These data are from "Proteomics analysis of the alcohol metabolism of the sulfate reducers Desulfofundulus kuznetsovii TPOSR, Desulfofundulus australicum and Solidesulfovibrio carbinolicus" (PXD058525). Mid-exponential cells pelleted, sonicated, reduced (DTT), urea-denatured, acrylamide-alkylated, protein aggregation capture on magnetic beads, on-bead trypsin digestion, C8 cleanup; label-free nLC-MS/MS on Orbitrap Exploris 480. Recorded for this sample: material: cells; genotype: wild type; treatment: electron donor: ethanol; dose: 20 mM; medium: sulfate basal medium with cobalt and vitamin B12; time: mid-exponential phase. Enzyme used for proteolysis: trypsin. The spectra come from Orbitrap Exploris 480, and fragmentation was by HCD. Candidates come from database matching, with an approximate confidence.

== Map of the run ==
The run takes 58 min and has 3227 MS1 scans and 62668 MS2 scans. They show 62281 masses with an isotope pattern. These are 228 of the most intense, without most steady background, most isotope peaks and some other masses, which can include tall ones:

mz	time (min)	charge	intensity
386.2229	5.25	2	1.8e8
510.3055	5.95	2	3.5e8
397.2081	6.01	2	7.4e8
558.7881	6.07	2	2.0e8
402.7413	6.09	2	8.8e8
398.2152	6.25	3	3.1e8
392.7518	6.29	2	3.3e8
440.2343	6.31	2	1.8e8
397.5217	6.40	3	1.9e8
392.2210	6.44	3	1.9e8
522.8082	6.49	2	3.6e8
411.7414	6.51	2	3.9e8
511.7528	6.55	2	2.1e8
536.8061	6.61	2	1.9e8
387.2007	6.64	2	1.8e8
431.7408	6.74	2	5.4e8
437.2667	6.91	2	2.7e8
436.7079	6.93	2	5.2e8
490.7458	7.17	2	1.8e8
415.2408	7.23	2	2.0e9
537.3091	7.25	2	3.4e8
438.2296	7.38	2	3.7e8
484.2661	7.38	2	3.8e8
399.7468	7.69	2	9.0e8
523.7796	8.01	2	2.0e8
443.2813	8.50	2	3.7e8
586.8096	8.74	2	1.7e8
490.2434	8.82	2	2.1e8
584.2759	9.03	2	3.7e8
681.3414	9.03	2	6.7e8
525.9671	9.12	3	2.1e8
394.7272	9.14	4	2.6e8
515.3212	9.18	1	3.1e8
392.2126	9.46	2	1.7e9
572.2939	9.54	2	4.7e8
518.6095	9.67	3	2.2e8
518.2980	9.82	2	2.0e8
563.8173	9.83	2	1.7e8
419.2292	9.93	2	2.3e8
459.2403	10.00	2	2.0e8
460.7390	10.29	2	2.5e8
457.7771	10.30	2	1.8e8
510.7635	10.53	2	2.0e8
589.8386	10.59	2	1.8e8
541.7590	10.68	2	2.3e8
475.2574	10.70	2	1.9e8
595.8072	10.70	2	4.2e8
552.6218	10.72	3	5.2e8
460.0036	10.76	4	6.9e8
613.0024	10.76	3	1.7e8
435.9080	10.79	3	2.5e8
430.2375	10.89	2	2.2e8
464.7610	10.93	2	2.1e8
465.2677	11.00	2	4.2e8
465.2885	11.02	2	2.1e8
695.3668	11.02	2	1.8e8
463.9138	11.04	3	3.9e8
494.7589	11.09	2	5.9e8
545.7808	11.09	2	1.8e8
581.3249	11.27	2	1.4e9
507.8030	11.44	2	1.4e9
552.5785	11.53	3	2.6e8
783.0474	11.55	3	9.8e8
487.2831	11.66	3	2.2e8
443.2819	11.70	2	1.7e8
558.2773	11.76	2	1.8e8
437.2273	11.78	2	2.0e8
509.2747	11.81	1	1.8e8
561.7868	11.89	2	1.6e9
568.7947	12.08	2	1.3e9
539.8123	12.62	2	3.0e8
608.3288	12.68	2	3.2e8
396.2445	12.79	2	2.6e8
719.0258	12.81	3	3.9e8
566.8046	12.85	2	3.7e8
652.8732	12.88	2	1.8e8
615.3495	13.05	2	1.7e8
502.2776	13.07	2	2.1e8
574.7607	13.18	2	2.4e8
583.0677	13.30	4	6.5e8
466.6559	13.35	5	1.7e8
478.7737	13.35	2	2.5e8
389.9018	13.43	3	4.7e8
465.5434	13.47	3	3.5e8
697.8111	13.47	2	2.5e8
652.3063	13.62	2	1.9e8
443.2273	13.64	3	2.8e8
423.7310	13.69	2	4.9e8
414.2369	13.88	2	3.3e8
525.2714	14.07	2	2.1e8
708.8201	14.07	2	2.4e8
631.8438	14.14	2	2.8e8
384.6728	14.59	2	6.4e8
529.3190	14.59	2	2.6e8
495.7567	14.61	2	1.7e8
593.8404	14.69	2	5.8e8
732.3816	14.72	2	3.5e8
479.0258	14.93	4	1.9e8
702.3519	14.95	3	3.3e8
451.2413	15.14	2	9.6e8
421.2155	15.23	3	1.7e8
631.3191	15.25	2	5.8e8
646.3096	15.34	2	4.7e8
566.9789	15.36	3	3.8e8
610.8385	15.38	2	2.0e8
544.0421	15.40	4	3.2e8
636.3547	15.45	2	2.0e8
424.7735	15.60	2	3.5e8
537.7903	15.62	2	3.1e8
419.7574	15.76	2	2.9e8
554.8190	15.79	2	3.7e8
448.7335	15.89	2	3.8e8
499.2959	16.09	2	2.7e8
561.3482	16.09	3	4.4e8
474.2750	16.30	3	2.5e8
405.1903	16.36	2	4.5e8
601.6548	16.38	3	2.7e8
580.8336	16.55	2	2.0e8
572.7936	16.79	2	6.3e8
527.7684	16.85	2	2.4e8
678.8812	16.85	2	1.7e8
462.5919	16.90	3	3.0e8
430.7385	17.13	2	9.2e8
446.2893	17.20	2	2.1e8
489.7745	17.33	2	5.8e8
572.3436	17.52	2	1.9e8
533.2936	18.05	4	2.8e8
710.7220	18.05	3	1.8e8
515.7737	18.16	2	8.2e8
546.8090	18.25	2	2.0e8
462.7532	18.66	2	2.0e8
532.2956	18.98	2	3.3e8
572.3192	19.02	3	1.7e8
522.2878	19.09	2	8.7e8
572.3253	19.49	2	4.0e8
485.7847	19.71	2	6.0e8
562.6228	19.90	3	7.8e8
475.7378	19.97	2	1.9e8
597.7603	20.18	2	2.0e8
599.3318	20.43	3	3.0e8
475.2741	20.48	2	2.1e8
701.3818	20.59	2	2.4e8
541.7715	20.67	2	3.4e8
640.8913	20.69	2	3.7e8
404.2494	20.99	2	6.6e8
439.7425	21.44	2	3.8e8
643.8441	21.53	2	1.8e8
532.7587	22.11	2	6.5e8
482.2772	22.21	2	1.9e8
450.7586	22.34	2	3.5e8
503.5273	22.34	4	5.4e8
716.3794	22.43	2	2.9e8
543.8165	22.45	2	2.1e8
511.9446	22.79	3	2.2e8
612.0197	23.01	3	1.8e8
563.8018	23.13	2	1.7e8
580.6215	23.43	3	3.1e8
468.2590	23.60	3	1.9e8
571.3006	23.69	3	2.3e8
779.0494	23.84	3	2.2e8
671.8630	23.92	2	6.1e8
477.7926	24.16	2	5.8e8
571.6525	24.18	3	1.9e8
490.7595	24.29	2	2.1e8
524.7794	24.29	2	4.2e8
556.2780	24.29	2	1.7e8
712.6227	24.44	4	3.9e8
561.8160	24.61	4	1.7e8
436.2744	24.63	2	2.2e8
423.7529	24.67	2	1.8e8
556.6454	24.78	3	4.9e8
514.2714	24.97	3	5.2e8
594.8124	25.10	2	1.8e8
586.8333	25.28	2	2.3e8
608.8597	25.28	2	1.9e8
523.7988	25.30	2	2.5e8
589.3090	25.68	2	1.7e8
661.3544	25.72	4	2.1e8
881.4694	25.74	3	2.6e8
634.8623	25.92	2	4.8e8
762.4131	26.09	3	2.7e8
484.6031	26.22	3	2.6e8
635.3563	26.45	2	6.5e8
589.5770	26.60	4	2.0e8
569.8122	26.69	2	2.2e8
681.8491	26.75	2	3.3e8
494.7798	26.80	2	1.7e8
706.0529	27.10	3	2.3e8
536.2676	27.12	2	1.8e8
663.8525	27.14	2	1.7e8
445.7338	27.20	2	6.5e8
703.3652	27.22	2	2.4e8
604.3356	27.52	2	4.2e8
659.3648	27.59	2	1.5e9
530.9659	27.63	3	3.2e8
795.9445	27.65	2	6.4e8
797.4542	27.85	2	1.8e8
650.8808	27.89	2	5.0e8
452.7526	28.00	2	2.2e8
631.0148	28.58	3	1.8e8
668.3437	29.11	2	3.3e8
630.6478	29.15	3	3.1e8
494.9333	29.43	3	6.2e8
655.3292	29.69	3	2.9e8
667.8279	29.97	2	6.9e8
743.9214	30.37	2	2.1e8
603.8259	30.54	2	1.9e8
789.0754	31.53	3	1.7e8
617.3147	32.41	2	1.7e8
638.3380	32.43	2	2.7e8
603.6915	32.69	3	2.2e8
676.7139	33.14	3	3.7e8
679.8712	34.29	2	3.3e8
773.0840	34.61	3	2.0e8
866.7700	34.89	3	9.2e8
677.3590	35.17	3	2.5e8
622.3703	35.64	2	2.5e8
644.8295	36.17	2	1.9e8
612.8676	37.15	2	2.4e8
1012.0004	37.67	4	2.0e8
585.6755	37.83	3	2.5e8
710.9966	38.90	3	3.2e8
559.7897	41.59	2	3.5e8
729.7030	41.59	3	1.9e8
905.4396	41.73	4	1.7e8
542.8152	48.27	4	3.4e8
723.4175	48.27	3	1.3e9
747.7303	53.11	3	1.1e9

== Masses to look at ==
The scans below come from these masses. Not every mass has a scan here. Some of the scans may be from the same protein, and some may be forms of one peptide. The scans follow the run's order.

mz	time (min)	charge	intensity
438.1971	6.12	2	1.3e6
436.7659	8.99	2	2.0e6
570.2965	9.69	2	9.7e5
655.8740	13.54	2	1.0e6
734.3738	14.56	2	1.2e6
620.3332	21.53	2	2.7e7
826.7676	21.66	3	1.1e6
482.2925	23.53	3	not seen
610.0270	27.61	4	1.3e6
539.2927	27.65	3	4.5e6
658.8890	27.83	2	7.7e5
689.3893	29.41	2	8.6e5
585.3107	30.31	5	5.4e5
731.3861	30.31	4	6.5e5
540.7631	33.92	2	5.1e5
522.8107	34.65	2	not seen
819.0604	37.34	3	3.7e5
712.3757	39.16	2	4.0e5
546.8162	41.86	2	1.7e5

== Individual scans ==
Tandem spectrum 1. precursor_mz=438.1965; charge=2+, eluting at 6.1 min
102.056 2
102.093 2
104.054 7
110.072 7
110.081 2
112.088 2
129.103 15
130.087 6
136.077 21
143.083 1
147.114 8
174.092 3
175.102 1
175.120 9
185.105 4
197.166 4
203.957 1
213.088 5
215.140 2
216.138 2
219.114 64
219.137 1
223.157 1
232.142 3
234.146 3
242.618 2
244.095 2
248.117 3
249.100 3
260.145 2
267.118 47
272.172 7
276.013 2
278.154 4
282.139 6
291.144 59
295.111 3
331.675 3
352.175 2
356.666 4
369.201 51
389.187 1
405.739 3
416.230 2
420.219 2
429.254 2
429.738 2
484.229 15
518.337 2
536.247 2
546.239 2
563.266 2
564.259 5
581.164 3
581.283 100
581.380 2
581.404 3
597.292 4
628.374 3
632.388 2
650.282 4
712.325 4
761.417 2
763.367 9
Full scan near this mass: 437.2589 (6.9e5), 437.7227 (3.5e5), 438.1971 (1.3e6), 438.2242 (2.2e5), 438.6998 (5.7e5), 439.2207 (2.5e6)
Leading candidate: YMPDHGR
Assignment confidence: 99%
Other candidates: none close
Source protein: DNA methylase (C3Y92_05970, A0A4V0YQM4, Solidesulfovibrio carbinolicus)
Fragment annotation: 581.283 (y5) | 291.144 (y5^2) | 369.201 (y3) | 267.118 (a2) | 136.077 (imm Y) | 484.229 (y4) | 175.120 (y1) | 110.072 (imm H) | 104.054 (imm M) | 282.139 (y5-H2O^2) | 564.259 (y5-NH3) | 213.088 (int(PD)) | 712.325 (y6) | 356.666 (y6^2) | 232.142 (y2) | 295.111 (b2) | 242.618 (y4^2) | 352.175 (y3-NH3) | 112.088 (imm R-NH3)

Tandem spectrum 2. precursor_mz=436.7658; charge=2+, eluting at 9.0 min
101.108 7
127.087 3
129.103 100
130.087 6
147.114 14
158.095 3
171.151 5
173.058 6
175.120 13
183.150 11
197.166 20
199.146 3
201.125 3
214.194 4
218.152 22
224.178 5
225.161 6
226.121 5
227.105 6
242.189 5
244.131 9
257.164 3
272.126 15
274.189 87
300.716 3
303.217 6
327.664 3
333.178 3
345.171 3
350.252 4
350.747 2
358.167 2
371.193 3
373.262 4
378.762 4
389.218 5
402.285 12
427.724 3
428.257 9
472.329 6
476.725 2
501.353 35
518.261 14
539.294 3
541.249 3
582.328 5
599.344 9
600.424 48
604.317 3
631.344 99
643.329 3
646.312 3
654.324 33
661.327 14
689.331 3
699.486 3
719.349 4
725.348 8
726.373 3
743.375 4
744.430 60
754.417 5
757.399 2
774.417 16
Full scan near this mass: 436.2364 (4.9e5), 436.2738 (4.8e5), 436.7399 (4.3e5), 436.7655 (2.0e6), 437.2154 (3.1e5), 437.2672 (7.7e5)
Leading candidate: KILEDVR
Assignment confidence: 65%
Other candidates: KIIEDVR - 30%
Mass alone cannot separate the I and L versions.
Source protein: DNA methylase (C3Y92_05970, A0A4V0YQM4, Solidesulfovibrio carbinolicus)
Fragment annotation for the leading candidate: 631.344 (y5) | 274.189 (y2) | 744.430 (y6) | 518.261 (y4) | 175.120 (y1) | 599.344 (b5) | 428.257 (precursor-NH3^2) | 101.108 (a1) | 225.161 (b2-NH3) | 224.178 (b2-H2O) | 242.189 (b2) | 389.218 (y3) | 214.194 (a2) | 257.164 (y2-NH3) | 158.095 (y1-NH3)

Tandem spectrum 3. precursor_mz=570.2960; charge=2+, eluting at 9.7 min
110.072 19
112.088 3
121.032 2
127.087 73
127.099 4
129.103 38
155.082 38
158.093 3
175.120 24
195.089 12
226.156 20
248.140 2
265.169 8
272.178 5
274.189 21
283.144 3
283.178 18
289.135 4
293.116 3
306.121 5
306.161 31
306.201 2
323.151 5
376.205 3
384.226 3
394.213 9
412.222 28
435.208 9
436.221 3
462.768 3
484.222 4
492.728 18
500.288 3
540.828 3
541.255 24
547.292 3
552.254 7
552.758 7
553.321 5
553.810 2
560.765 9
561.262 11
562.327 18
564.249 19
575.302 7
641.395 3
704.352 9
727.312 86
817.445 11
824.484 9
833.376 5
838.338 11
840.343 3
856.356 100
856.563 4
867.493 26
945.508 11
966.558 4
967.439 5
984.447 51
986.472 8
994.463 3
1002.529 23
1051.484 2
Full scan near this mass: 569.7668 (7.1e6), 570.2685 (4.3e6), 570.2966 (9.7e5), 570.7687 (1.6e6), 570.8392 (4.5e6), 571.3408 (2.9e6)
Leading candidate: HGQIEAISER
Assignment confidence: 90%
Other candidates: none close
Source protein: DNA methylase (C3Y92_05970, A0A4V0YQM4, Solidesulfovibrio carbinolicus)
Fragment annotation: 175.120 (y1) | 1002.529 (y9) | 110.072 (imm H) | 195.089 (b2) | 817.445 (y7) | 945.508 (y8) | 323.151 (b3) | 306.121 (b3-NH3) | 283.144 (b5^2) | 158.093 (y1-NH3) | 112.088 (imm R-NH3)
Likely interfering peptide: GPKEYEEMR (2+, m/z 569.77): 155.082 (b2) | 283.178 (b3) | 306.161 (y2) | 412.222 (b4) | 435.208 (y3) | 564.249 (y4) | 727.312 (y5) | 833.376 (b7) | 856.356 (y6) | 984.447 (y7)

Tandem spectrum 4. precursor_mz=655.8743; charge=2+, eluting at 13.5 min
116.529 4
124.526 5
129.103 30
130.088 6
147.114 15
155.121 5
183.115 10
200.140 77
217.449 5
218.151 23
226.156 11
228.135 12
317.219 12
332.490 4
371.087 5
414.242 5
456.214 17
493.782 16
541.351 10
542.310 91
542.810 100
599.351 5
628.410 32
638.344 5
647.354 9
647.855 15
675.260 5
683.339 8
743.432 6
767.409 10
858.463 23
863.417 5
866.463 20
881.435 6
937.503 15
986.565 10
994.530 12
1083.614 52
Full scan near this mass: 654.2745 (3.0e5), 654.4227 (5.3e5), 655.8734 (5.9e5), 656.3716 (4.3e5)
Leading candidate: NLPKDDPTLVAK
Assignment confidence: 99%
Other candidates: none close
Source protein: DNA methylase (C3Y92_05970, A0A4V0YQM4, Solidesulfovibrio carbinolicus)
Fragment annotation: 542.810 (y10^2+i) | 542.310 (y10^2) | 200.140 (a2) | 1083.614 (y10) | 628.410 (y6) | 129.103 (y1-H2O) | 858.463 (y8) | 218.151 (y2) | 456.214 (int(PKDD)) | 493.782 (y9^2) | 147.114 (y1) | 228.135 (b2) | 317.219 (y3) | 994.530 (b9) | 226.156 (int(PK)) | 986.565 (y9) | 647.354 (precursor-NH3^2) | 683.339 (b6) | 881.435 (b8) | 743.432 (y7) | 130.088 (y1-NH3) | 863.417 (b8-H2O)

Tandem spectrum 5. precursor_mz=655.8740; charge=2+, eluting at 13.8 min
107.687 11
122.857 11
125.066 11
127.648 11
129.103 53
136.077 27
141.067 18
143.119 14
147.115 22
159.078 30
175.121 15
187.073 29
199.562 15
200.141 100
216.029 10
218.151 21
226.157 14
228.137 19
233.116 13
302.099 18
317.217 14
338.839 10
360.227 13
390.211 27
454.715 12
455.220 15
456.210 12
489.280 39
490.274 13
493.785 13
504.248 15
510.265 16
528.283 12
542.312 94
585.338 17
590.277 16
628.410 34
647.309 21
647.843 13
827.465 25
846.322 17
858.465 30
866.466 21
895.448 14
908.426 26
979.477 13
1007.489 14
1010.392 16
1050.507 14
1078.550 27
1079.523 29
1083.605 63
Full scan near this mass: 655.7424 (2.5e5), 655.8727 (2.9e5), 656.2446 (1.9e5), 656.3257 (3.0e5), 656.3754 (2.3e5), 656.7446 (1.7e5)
The same precursor as scan 4 and at about the same time. Shared peaks include scan 4's b2, y1, y2, y6, y8, y9^2 and y10^2.
Leading candidate: NLPKDDPTLVAK
Assignment confidence: 99%
Other candidates: none close
Source protein: DNA methylase (C3Y92_05970, A0A4V0YQM4, Solidesulfovibrio carbinolicus)
Fragment annotation: 200.141 (a2) | 542.312 (y10^2) | 129.103 (y1-H2O) | 628.410 (y6) | 858.465 (y8) | 147.115 (y1) | 218.151 (y2) | 228.137 (b2) | 493.785 (y9^2) | 456.210 (int(PKDD))

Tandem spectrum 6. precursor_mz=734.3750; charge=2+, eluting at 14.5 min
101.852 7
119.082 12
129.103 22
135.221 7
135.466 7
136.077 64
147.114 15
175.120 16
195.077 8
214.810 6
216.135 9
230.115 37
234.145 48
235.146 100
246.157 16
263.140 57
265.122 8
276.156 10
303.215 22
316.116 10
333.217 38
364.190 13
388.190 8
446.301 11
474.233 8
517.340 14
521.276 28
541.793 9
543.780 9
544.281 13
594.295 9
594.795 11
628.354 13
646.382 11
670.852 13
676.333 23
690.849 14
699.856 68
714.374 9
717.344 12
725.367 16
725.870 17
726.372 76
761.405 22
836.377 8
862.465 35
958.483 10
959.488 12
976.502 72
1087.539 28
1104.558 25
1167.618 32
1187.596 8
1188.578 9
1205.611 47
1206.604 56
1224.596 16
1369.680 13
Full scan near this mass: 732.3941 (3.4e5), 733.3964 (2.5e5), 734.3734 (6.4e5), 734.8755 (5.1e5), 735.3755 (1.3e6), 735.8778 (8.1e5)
Leading candidate: VYTQNTDEAIVSK
Assignment confidence: 99%
Other candidates: none close
Source protein: DNA methylase (C3Y92_05970, A0A4V0YQM4, Solidesulfovibrio carbinolicus)
Fragment annotation: 235.146 (a2) | 976.502 (y9) | 136.077 (imm Y) | 263.140 (b2) | 1206.604 (y11+i) | 234.145 (y2) | 1205.611 (y11) | 333.217 (y3) | 230.115 (int(TQ)) | 862.465 (y8) | 1087.539 (y10-NH3) | 1104.558 (y10) | 676.333 (y12-NH3^2) | 761.405 (y7) | 129.103 (y1-H2O) | 725.870 (precursor-NH3^2) | 725.367 (precursor-H2O^2) | 147.114 (y1) | 517.340 (y5) | 364.190 (b3) | 959.488 (y9-NH3) | 446.301 (y4) | 646.382 (y6) | 594.795 (y11-NH3^2) | 316.116 (int(DEA)) | 958.483 (y9-H2O) | 216.135 (y2-H2O) | 1188.578 (y11-NH3) | 543.780 (y10-H2O^2) | 265.122 (int(YT)) | 1187.596 (y11-H2O) | 474.233 (b4-H2O)

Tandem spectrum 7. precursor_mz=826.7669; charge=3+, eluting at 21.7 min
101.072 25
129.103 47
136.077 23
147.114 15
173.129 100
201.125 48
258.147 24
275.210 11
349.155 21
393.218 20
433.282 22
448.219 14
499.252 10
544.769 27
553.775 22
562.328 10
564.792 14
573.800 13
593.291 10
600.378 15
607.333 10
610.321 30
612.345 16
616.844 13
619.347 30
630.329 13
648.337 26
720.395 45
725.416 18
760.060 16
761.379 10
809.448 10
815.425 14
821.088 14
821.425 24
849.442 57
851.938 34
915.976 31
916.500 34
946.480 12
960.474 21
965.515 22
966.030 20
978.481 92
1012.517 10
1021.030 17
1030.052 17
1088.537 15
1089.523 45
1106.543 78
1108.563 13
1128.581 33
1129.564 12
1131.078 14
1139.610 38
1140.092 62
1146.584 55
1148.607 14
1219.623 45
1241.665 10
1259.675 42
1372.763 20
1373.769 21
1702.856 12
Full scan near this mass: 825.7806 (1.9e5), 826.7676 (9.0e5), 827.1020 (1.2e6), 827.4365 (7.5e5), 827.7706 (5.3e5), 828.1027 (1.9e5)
Leading candidate: SLGYQVKPDGTILQEETGEGTKK
Assignment confidence: 99%
Other candidates: none close
Source protein: DNA methylase (C3Y92_05970, A0A4V0YQM4, Solidesulfovibrio carbinolicus)
Fragment annotation: 173.129 (a2) | 978.481 (y9) | 1106.543 (y10) | 849.442 (y8) | 1146.584 (b11) | 201.125 (b2) | 129.103 (y1-H2O) | 1089.523 (y10-NH3) | 720.395 (y7) | 1219.623 (y11) | 1259.675 (b12) | 1139.610 (y21^2) | 851.938 (y16^2) | 1128.581 (b11-H2O) | 915.976 (y17^2) | 610.321 (y11^2) | 619.347 (y6) | 544.769 (y10-H2O^2) | 648.337 (b6) | 101.072 (imm Q) | 821.425 (precursor-NH3^3+i) | 258.147 (b3) | 136.077 (imm Y) | 553.775 (y10^2) | 433.282 (y4) | 965.515 (y18^2) | 960.474 (y9-H2O) | 349.155 (int(GYQ)) | 1373.769 (b13+i) | 1372.763 (b13) | 1021.030 (y19-NH3^2) | 760.060 (y21^3) | 1088.537 (y10-H2O) | 147.114 (y1) | 821.088 (precursor-NH3^3) | 1131.078 (y21-NH3^2) | 564.792 (b11-H2O^2) | 815.425 (b15^2) | 630.329 (b12^2) | 573.800 (b11^2) | 1702.856 (y16) | 1129.564 (b11-NH3) | 275.210 (y2) | 1241.665 (b12-H2O) | 562.328 (y5)

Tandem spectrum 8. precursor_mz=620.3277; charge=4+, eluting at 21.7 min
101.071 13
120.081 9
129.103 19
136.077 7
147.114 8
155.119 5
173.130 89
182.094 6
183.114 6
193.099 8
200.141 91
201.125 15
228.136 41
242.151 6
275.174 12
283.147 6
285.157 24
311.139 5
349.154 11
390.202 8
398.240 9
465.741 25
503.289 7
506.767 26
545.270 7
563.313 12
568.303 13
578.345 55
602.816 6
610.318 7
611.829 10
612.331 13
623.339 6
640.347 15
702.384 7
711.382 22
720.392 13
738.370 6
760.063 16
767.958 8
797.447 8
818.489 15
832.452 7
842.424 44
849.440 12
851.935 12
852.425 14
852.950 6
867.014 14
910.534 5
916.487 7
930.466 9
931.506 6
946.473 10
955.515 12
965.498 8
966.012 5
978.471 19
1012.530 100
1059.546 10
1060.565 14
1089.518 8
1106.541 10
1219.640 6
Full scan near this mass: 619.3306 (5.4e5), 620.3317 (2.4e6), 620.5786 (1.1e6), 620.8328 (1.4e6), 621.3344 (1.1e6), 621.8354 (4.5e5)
Same neutral mass as scan 7, at another charge and at about the same time. Recurring here: that scan's y7, y8, y9, y10, y11, y11^2, y16^2 and y21^3.
Leading candidate: SLGYQVKPDGTILQEETGEGTKK
Assignment confidence: 90%
Other candidates: none close
Source protein: DNA methylase (C3Y92_05970, A0A4V0YQM4, Solidesulfovibrio carbinolicus)
Fragment annotation: 173.130 (a2) | 129.103 (y1-H2O) | 978.471 (y9) | 760.063 (y21^3) | 201.125 (b2) | 568.303 (y16^3) | 720.392 (y7) | 101.071 (imm Q) | 849.440 (y8) | 851.935 (y16^2) | 349.154 (int(GYQ)) | 1106.541 (y10) | 930.466 (b17^2) | 147.114 (y1) | 1089.518 (y10-NH3) | 136.077 (imm Y) | 610.318 (y11^2) | 702.384 (y7-H2O) | 545.270 (y10-NH3^2) | 1219.640 (y11) | 183.114 (b2-H2O)
Likely interfering peptide: NIGIMAHIDAGK (2+, m/z 620.33): 228.136 (b2) | 275.174 (y3) | 285.157 (b3) | 390.202 (y4) | 398.240 (b4) | 503.289 (y5) | 640.347 (y6) | 711.382 (y7) | 842.424 (y8) | 955.515 (y9) | 965.498 (b9) | 1012.530 (y10)

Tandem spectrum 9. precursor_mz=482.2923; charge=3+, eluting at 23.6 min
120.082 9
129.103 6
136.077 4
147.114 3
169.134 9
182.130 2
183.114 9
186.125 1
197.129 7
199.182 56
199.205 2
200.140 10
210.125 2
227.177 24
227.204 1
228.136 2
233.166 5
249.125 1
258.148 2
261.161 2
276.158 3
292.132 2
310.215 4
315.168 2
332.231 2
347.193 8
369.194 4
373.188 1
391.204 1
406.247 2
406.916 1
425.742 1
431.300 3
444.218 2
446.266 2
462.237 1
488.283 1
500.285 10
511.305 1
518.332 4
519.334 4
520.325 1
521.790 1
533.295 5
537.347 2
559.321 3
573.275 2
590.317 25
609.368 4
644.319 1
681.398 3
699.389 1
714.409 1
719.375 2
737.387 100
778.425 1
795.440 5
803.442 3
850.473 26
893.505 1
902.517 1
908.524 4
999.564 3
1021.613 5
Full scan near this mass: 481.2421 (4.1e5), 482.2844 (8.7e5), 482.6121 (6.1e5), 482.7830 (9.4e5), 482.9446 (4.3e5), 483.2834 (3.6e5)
Leading candidate: QVPVLINYSVGKK
Assignment confidence: 90%
Other candidates: none close
Source protein: DNA methylase (C3Y92_05970, A0A4V0YQM4, Solidesulfovibrio carbinolicus)
Fragment annotation: 200.140 (a2) | 129.103 (y1-H2O) | 795.440 (y7) | 1021.613 (y9) | 136.077 (imm Y) | 519.334 (b5-H2O) | 908.524 (y8) | 518.332 (y5) | 609.368 (y11^2) | 147.114 (y1) | 681.398 (y6) | 431.300 (y4) | 406.247 (b4-H2O) | 537.347 (b5) | 228.136 (b2) | 210.125 (b2-H2O) | 332.231 (y3) | 511.305 (y9^2)

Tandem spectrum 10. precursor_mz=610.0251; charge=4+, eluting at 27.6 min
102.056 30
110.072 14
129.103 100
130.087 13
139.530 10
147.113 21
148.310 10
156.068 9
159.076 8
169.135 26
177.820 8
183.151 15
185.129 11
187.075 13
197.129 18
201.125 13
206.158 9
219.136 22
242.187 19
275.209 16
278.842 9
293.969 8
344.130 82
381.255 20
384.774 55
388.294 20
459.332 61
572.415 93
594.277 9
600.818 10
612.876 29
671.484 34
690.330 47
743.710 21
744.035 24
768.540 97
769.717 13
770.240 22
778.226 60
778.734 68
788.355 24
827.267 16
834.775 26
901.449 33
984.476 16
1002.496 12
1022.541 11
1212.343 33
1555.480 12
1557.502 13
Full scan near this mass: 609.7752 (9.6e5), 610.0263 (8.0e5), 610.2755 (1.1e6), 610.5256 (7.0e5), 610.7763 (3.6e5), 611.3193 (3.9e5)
Leading candidate: unassigned

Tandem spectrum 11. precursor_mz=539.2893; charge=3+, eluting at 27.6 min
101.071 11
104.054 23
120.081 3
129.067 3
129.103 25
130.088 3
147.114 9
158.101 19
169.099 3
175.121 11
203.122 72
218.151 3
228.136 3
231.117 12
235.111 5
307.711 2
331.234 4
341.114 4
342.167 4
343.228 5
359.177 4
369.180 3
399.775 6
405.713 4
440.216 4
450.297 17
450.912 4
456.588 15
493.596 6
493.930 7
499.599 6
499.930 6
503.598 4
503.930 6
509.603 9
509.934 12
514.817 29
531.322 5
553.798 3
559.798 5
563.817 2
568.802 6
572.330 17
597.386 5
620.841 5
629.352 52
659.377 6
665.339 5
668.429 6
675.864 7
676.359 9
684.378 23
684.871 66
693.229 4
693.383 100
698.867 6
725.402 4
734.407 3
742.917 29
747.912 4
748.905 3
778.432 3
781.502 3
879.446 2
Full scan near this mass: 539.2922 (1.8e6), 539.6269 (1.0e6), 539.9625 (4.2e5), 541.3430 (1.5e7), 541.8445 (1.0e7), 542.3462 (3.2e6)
Leading candidate: MVQNDETLAGLLRR
Assignment confidence: 90%
Other candidates: none close
Source protein: Acid--CoA ligase (C3Y92_18860, A0A4P6HQV2, Solidesulfovibrio carbinolicus)
Fragment annotation: 693.383 (y12^2) | 203.122 (a2) | 684.871 (y12-NH3^2) | 629.352 (y11^2) | 514.817 (y9^2) | 742.917 (y13^2) | 104.054 (imm M) | 684.378 (y12-H2O^2) | 450.297 (y8^2) | 572.330 (y10^2) | 231.117 (b2) | 101.071 (imm Q) | 175.121 (y1) | 668.429 (y6-NH3) | 399.775 (y7^2) | 343.228 (y6^2) | 620.841 (y11-NH3^2) | 597.386 (y5-NH3) | 359.177 (b3) | 781.502 (y7-NH3) | 129.067 (int(AG)) | 228.136 (int(VQ)) | 734.407 (y13-NH3^2) | 563.817 (y10-NH3^2) | 307.711 (y5^2)

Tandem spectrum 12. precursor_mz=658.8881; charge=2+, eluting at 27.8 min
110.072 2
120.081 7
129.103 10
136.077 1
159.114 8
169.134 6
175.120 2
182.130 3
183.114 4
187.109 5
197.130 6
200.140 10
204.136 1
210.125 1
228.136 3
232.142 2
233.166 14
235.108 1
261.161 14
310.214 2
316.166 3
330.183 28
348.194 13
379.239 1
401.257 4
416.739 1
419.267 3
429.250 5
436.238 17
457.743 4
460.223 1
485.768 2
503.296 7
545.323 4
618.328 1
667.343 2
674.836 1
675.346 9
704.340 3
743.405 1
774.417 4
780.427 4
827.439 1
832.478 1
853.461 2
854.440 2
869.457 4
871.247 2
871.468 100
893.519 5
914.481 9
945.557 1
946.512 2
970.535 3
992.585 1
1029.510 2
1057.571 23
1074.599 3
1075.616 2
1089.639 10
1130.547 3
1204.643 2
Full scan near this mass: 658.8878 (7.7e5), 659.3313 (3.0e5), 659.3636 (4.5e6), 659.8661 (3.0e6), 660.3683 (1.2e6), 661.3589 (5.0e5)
Relative to scan 9, this peptide measures about 128.09 Da lighter. Recurring here: that scan's b2. Moved by the same mass, divided by the ion's charge: scan 9's y3 to 204.136 (y2 here), y7 to 667.343 (y6 here), y8 to 780.427 (y7 here), y9 to 893.519 (y8 here), y11^2 to 545.323 (y10^2 here).
Leading candidate: QVPVLINYSVGK
Assignment confidence: 90%
Other candidates: none close
Source protein: DNA methylase (C3Y92_05970, A0A4V0YQM4, Solidesulfovibrio carbinolicus)
Fragment annotation: 1089.639 (y10) | 129.103 (y1-H2O) | 200.140 (a2) | 893.519 (y8) | 187.109 (y2-NH3) | 545.323 (y10^2) | 780.427 (y7) | 228.136 (b2) | 667.343 (y6) | 210.125 (b2-H2O) | 204.136 (y2) | 992.585 (y9) | 136.077 (imm Y)
Likely interfering peptide: IFSVPVGDAVTGR (2+, m/z 659.37): 175.120 (y1) | 232.142 (y2) | 261.161 (b2) | 348.194 (b3) | 503.296 (y5) | 618.328 (y6) | 675.346 (y7) | 774.417 (y8) | 871.468 (y9) | 970.535 (y10) | 1057.571 (y11) | 1204.643 (y12)

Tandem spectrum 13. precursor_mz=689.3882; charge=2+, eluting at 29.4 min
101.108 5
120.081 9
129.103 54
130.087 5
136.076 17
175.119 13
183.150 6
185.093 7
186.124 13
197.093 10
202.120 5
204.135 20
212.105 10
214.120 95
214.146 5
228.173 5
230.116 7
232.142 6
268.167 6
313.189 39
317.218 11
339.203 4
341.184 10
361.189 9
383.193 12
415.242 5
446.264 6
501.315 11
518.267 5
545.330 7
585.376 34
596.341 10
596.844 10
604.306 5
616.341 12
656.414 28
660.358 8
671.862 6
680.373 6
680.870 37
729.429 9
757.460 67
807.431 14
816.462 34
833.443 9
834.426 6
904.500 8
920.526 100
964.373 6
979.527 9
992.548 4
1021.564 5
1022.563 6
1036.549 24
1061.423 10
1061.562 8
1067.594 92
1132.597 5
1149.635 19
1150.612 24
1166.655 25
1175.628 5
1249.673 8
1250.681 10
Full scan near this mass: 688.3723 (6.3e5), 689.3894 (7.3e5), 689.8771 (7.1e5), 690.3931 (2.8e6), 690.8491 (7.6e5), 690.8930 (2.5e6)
Leading candidate: KVETIFDVEIGK
Assignment confidence: 99%
Other candidates: none close
Source protein: DNA methylase (C3Y92_05970, A0A4V0YQM4, Solidesulfovibrio carbinolicus)
Fragment annotation: 920.526 (y8) | 129.103 (y1-H2O) | 680.870 (precursor-NH3^2) | 1150.612 (y10) | 204.135 (y2) | 807.431 (y7) | 186.124 (y2-H2O) | 616.341 (b11^2) | 317.218 (y3) | 1250.681 (y11+i) | 833.443 (b7) | 120.081 (imm F) | 1249.673 (y11) | 660.358 (y6) | 1061.562 (b9) | 545.330 (y5) | 446.264 (y4) | 1022.563 (y9+i) | 680.373 (precursor-H2O^2) | 101.108 (a1) | 1132.597 (y10-H2O) | 1021.564 (y9) | 228.173 (b2) | 130.087 (y1-NH3) | 339.203 (b3-H2O)

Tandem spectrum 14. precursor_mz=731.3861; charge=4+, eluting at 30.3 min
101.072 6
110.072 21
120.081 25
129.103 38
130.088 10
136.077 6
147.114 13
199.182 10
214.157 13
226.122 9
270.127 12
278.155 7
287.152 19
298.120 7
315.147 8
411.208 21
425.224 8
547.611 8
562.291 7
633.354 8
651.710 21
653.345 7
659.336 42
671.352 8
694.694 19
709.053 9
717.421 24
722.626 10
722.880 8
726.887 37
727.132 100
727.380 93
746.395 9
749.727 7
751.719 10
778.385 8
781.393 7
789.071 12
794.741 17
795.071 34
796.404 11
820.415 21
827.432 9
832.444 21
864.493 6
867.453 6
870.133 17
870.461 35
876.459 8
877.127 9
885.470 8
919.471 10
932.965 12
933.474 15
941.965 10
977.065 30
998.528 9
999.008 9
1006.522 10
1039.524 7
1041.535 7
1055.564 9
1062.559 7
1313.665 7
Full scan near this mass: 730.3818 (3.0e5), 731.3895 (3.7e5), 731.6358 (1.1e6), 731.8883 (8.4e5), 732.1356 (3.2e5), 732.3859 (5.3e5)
Leading candidate: QWLIEELKDKPQTFQEIHPHFMK
Assignment confidence: 99%
Other candidates: none close
Source protein: DNA methylase (C3Y92_05970, A0A4V0YQM4, Solidesulfovibrio carbinolicus)
Fragment annotation: 727.132 (precursor-NH3^4) | 727.380 (precursor-NH3^4+i) | 659.336 (y5) | 129.103 (y1-H2O) | 726.887 (precursor-H2O^4) | 870.461 (b14-NH3^2) | 795.071 (y19^3+i) | 120.081 (imm F) | 411.208 (b3-NH3) | 110.072 (imm H) | 820.415 (y13^2) | 832.444 (y20^3) | 287.152 (a2) | 870.133 (y21^3) | 794.741 (y19^3) | 933.474 (y15-NH3^2) | 147.114 (y1) | 932.965 (y15-H2O^2) | 796.404 (y6) | 751.719 (y18^3) | 941.965 (y15^2) | 130.088 (y1-NH3) | 746.395 (b12-NH3^2) | 226.122 (int(PQ)) | 998.528 (b16-H2O^2) | 999.008 (b16-NH3^2) | 1055.564 (b17-NH3^2) | 633.354 (b10-H2O^2) | 315.147 (b2) | 425.224 (y3) | 1313.665 (y10) | 1062.559 (y17^2) | 653.345 (b5-NH3) | 298.120 (b2-NH3) | 278.155 (y2) | 562.291 (y4) | 781.393 (b6-H2O) | 101.072 (a1)

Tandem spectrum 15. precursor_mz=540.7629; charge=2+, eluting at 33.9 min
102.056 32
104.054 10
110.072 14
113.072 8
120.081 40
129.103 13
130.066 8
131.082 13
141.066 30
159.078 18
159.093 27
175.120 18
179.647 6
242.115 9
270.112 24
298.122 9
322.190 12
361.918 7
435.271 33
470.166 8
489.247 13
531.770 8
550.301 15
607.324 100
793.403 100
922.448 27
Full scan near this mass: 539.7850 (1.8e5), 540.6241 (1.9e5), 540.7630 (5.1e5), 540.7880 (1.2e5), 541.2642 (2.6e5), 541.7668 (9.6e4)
Leading candidate: GTEWGDLFR
Assignment confidence: 99%
Other candidates: none close
Source protein: DNA methylase (C3Y92_05970, A0A4V0YQM4, Solidesulfovibrio carbinolicus)
Fragment annotation: 607.324 (y5) | 793.403 (y6) | 120.081 (imm F) | 435.271 (y3) | 102.056 (imm E) | 141.066 (b2-H2O) | 159.093 (imm W) | 922.448 (y7) | 270.112 (b3-H2O) | 159.078 (b2) | 175.120 (y1) | 550.301 (y4) | 131.082 (a2) | 322.190 (y2)

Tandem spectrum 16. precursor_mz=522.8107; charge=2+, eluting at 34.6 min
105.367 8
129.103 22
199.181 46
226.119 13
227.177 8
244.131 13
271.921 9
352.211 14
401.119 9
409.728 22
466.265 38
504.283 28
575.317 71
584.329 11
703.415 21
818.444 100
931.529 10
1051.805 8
Leading candidate: LIDVTVQTR
Assignment confidence: 60%
Other candidates: none close
Source protein: Hydantoinase/oxoprolinase family protein (GFC01_15055, A0A6N7ITV6, Desulfofundulus thermobenzoicus), if the peptide is right
Fragment annotation: 818.444 (y7) | 199.181 (a2) | 466.265 (y8^2) | 409.728 (y7^2) | 703.415 (y6) | 352.211 (y6^2) | 931.529 (y8) | 227.177 (b2)

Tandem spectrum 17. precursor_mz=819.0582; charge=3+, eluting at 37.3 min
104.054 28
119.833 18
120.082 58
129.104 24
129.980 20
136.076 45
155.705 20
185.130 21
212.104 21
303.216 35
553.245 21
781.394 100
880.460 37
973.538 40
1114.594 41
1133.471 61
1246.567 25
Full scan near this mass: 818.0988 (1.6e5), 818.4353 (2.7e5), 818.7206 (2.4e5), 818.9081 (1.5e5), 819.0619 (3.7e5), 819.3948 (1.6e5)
Leading candidate: FSERDGMYFLAEQVAEYDKR selected as M+1
Assignment confidence: 90%
Other candidates: none close
Source protein: DNA methylase (C3Y92_05970, A0A4V0YQM4, Solidesulfovibrio carbinolicus)
Fragment annotation: 781.394 (y6) | 1133.471 (b9) | 120.082 (imm F) | 136.076 (imm Y) | 880.460 (y7) | 303.216 (y2) | 104.054 (imm M) | 1246.567 (b10) | 185.130 (int(LA))

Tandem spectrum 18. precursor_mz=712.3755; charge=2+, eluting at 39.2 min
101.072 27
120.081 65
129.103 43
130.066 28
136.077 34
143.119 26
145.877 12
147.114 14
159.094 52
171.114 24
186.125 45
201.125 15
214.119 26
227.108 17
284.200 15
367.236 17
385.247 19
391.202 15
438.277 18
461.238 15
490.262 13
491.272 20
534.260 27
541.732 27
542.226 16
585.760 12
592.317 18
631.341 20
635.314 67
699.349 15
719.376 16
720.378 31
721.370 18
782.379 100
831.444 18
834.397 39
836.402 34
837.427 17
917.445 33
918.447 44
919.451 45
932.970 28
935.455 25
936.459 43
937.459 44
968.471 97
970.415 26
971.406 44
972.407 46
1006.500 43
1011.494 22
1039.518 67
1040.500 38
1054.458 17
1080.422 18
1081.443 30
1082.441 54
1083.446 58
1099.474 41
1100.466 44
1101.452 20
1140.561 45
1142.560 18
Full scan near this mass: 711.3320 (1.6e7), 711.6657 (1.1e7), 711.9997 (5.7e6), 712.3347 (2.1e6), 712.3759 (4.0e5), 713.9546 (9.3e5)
Leading candidate: GLLTAWFTGSQSR
Assignment confidence: 99%
Other candidates: none close
Source protein: DNA methylase (C3Y92_05970, A0A4V0YQM4, Solidesulfovibrio carbinolicus)
Fragment annotation: 782.379 (y7) | 968.471 (y8) | 1039.518 (y9) | 635.314 (y6) | 120.081 (imm F) | 159.094 (imm W) | 1140.561 (y10) | 101.072 (imm Q) | 534.260 (y5) | 143.119 (a2) | 171.114 (b2) | 385.247 (b4) | 438.277 (b5-H2O) | 367.236 (b4-H2O) | 284.200 (b3)

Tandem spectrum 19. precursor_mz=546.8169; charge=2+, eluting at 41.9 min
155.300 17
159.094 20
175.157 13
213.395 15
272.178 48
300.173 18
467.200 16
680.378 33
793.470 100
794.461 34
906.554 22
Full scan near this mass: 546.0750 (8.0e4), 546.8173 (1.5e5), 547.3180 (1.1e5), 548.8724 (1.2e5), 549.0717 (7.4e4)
Leading candidate: WILSSIFAR
Assignment confidence: 90%
Other candidates: none close
Source protein: DNA methylase (C3Y92_05970, A0A4V0YQM4, Solidesulfovibrio carbinolicus)
Fragment annotation: 793.470 (y7) | 272.178 (a2) | 680.378 (y6) | 906.554 (y8) | 159.094 (imm W) | 300.173 (b2)

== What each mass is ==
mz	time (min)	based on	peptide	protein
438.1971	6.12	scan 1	YMPDHGR	DNA methylase (A0A4V0YQM4)
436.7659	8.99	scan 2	KILEDVR (I or L uncertain)	DNA methylase (A0A4V0YQM4)
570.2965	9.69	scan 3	HGQIEAISER	DNA methylase (A0A4V0YQM4)
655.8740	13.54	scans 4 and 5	NLPKDDPTLVAK	DNA methylase (A0A4V0YQM4)
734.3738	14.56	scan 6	VYTQNTDEAIVSK	DNA methylase (A0A4V0YQM4)
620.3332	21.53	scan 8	SLGYQVKPDGTILQEETGEGTKK	DNA methylase (A0A4V0YQM4)
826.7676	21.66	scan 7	SLGYQVKPDGTILQEETGEGTKK	DNA methylase (A0A4V0YQM4)
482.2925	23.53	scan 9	QVPVLINYSVGKK	DNA methylase (A0A4V0YQM4)
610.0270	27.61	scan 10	unlabelled	-
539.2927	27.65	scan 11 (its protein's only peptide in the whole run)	MVQNDETLAGLLRR	Acid--CoA ligase (A0A4P6HQV2) (rests on one peptide)
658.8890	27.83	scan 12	QVPVLINYSVGK	DNA methylase (A0A4V0YQM4)
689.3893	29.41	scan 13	KVETIFDVEIGK	DNA methylase (A0A4V0YQM4)
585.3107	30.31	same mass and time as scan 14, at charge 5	QWLIEELKDKPQTFQEIHPHFMK	DNA methylase (A0A4V0YQM4)
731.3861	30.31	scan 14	QWLIEELKDKPQTFQEIHPHFMK	DNA methylase (A0A4V0YQM4)
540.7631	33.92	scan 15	GTEWGDLFR	DNA methylase (A0A4V0YQM4)
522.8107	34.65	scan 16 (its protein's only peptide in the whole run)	LIDVTVQTR (uncertain)	Hydantoinase/oxoprolinase family protein (A0A6N7ITV6), if the peptide is right (rests on one peptide)
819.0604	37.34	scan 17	FSERDGMYFLAEQVAEYDKR selected as M+1	DNA methylase (A0A4V0YQM4)
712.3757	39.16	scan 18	GLLTAWFTGSQSR	DNA methylase (A0A4V0YQM4)
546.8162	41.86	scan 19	WILSSIFAR	DNA methylase (A0A4V0YQM4)

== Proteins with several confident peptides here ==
- Scans 1, 2, 3, 4, 5, 6, 7, 8, 9, 12, 13, 14, 15, 17, 18 and 19: 14 peptides of DNA methylase (C3Y92_05970, A0A4V0YQM4, Solidesulfovibrio carbinolicus). These scans cover residues 175-197, 241-247, 320-331, 338-350, 385-393, 412-420, 430-442, 449-455, 542-554, 680-689, 724-743, 765-787 and 835-846 of its 940 residues.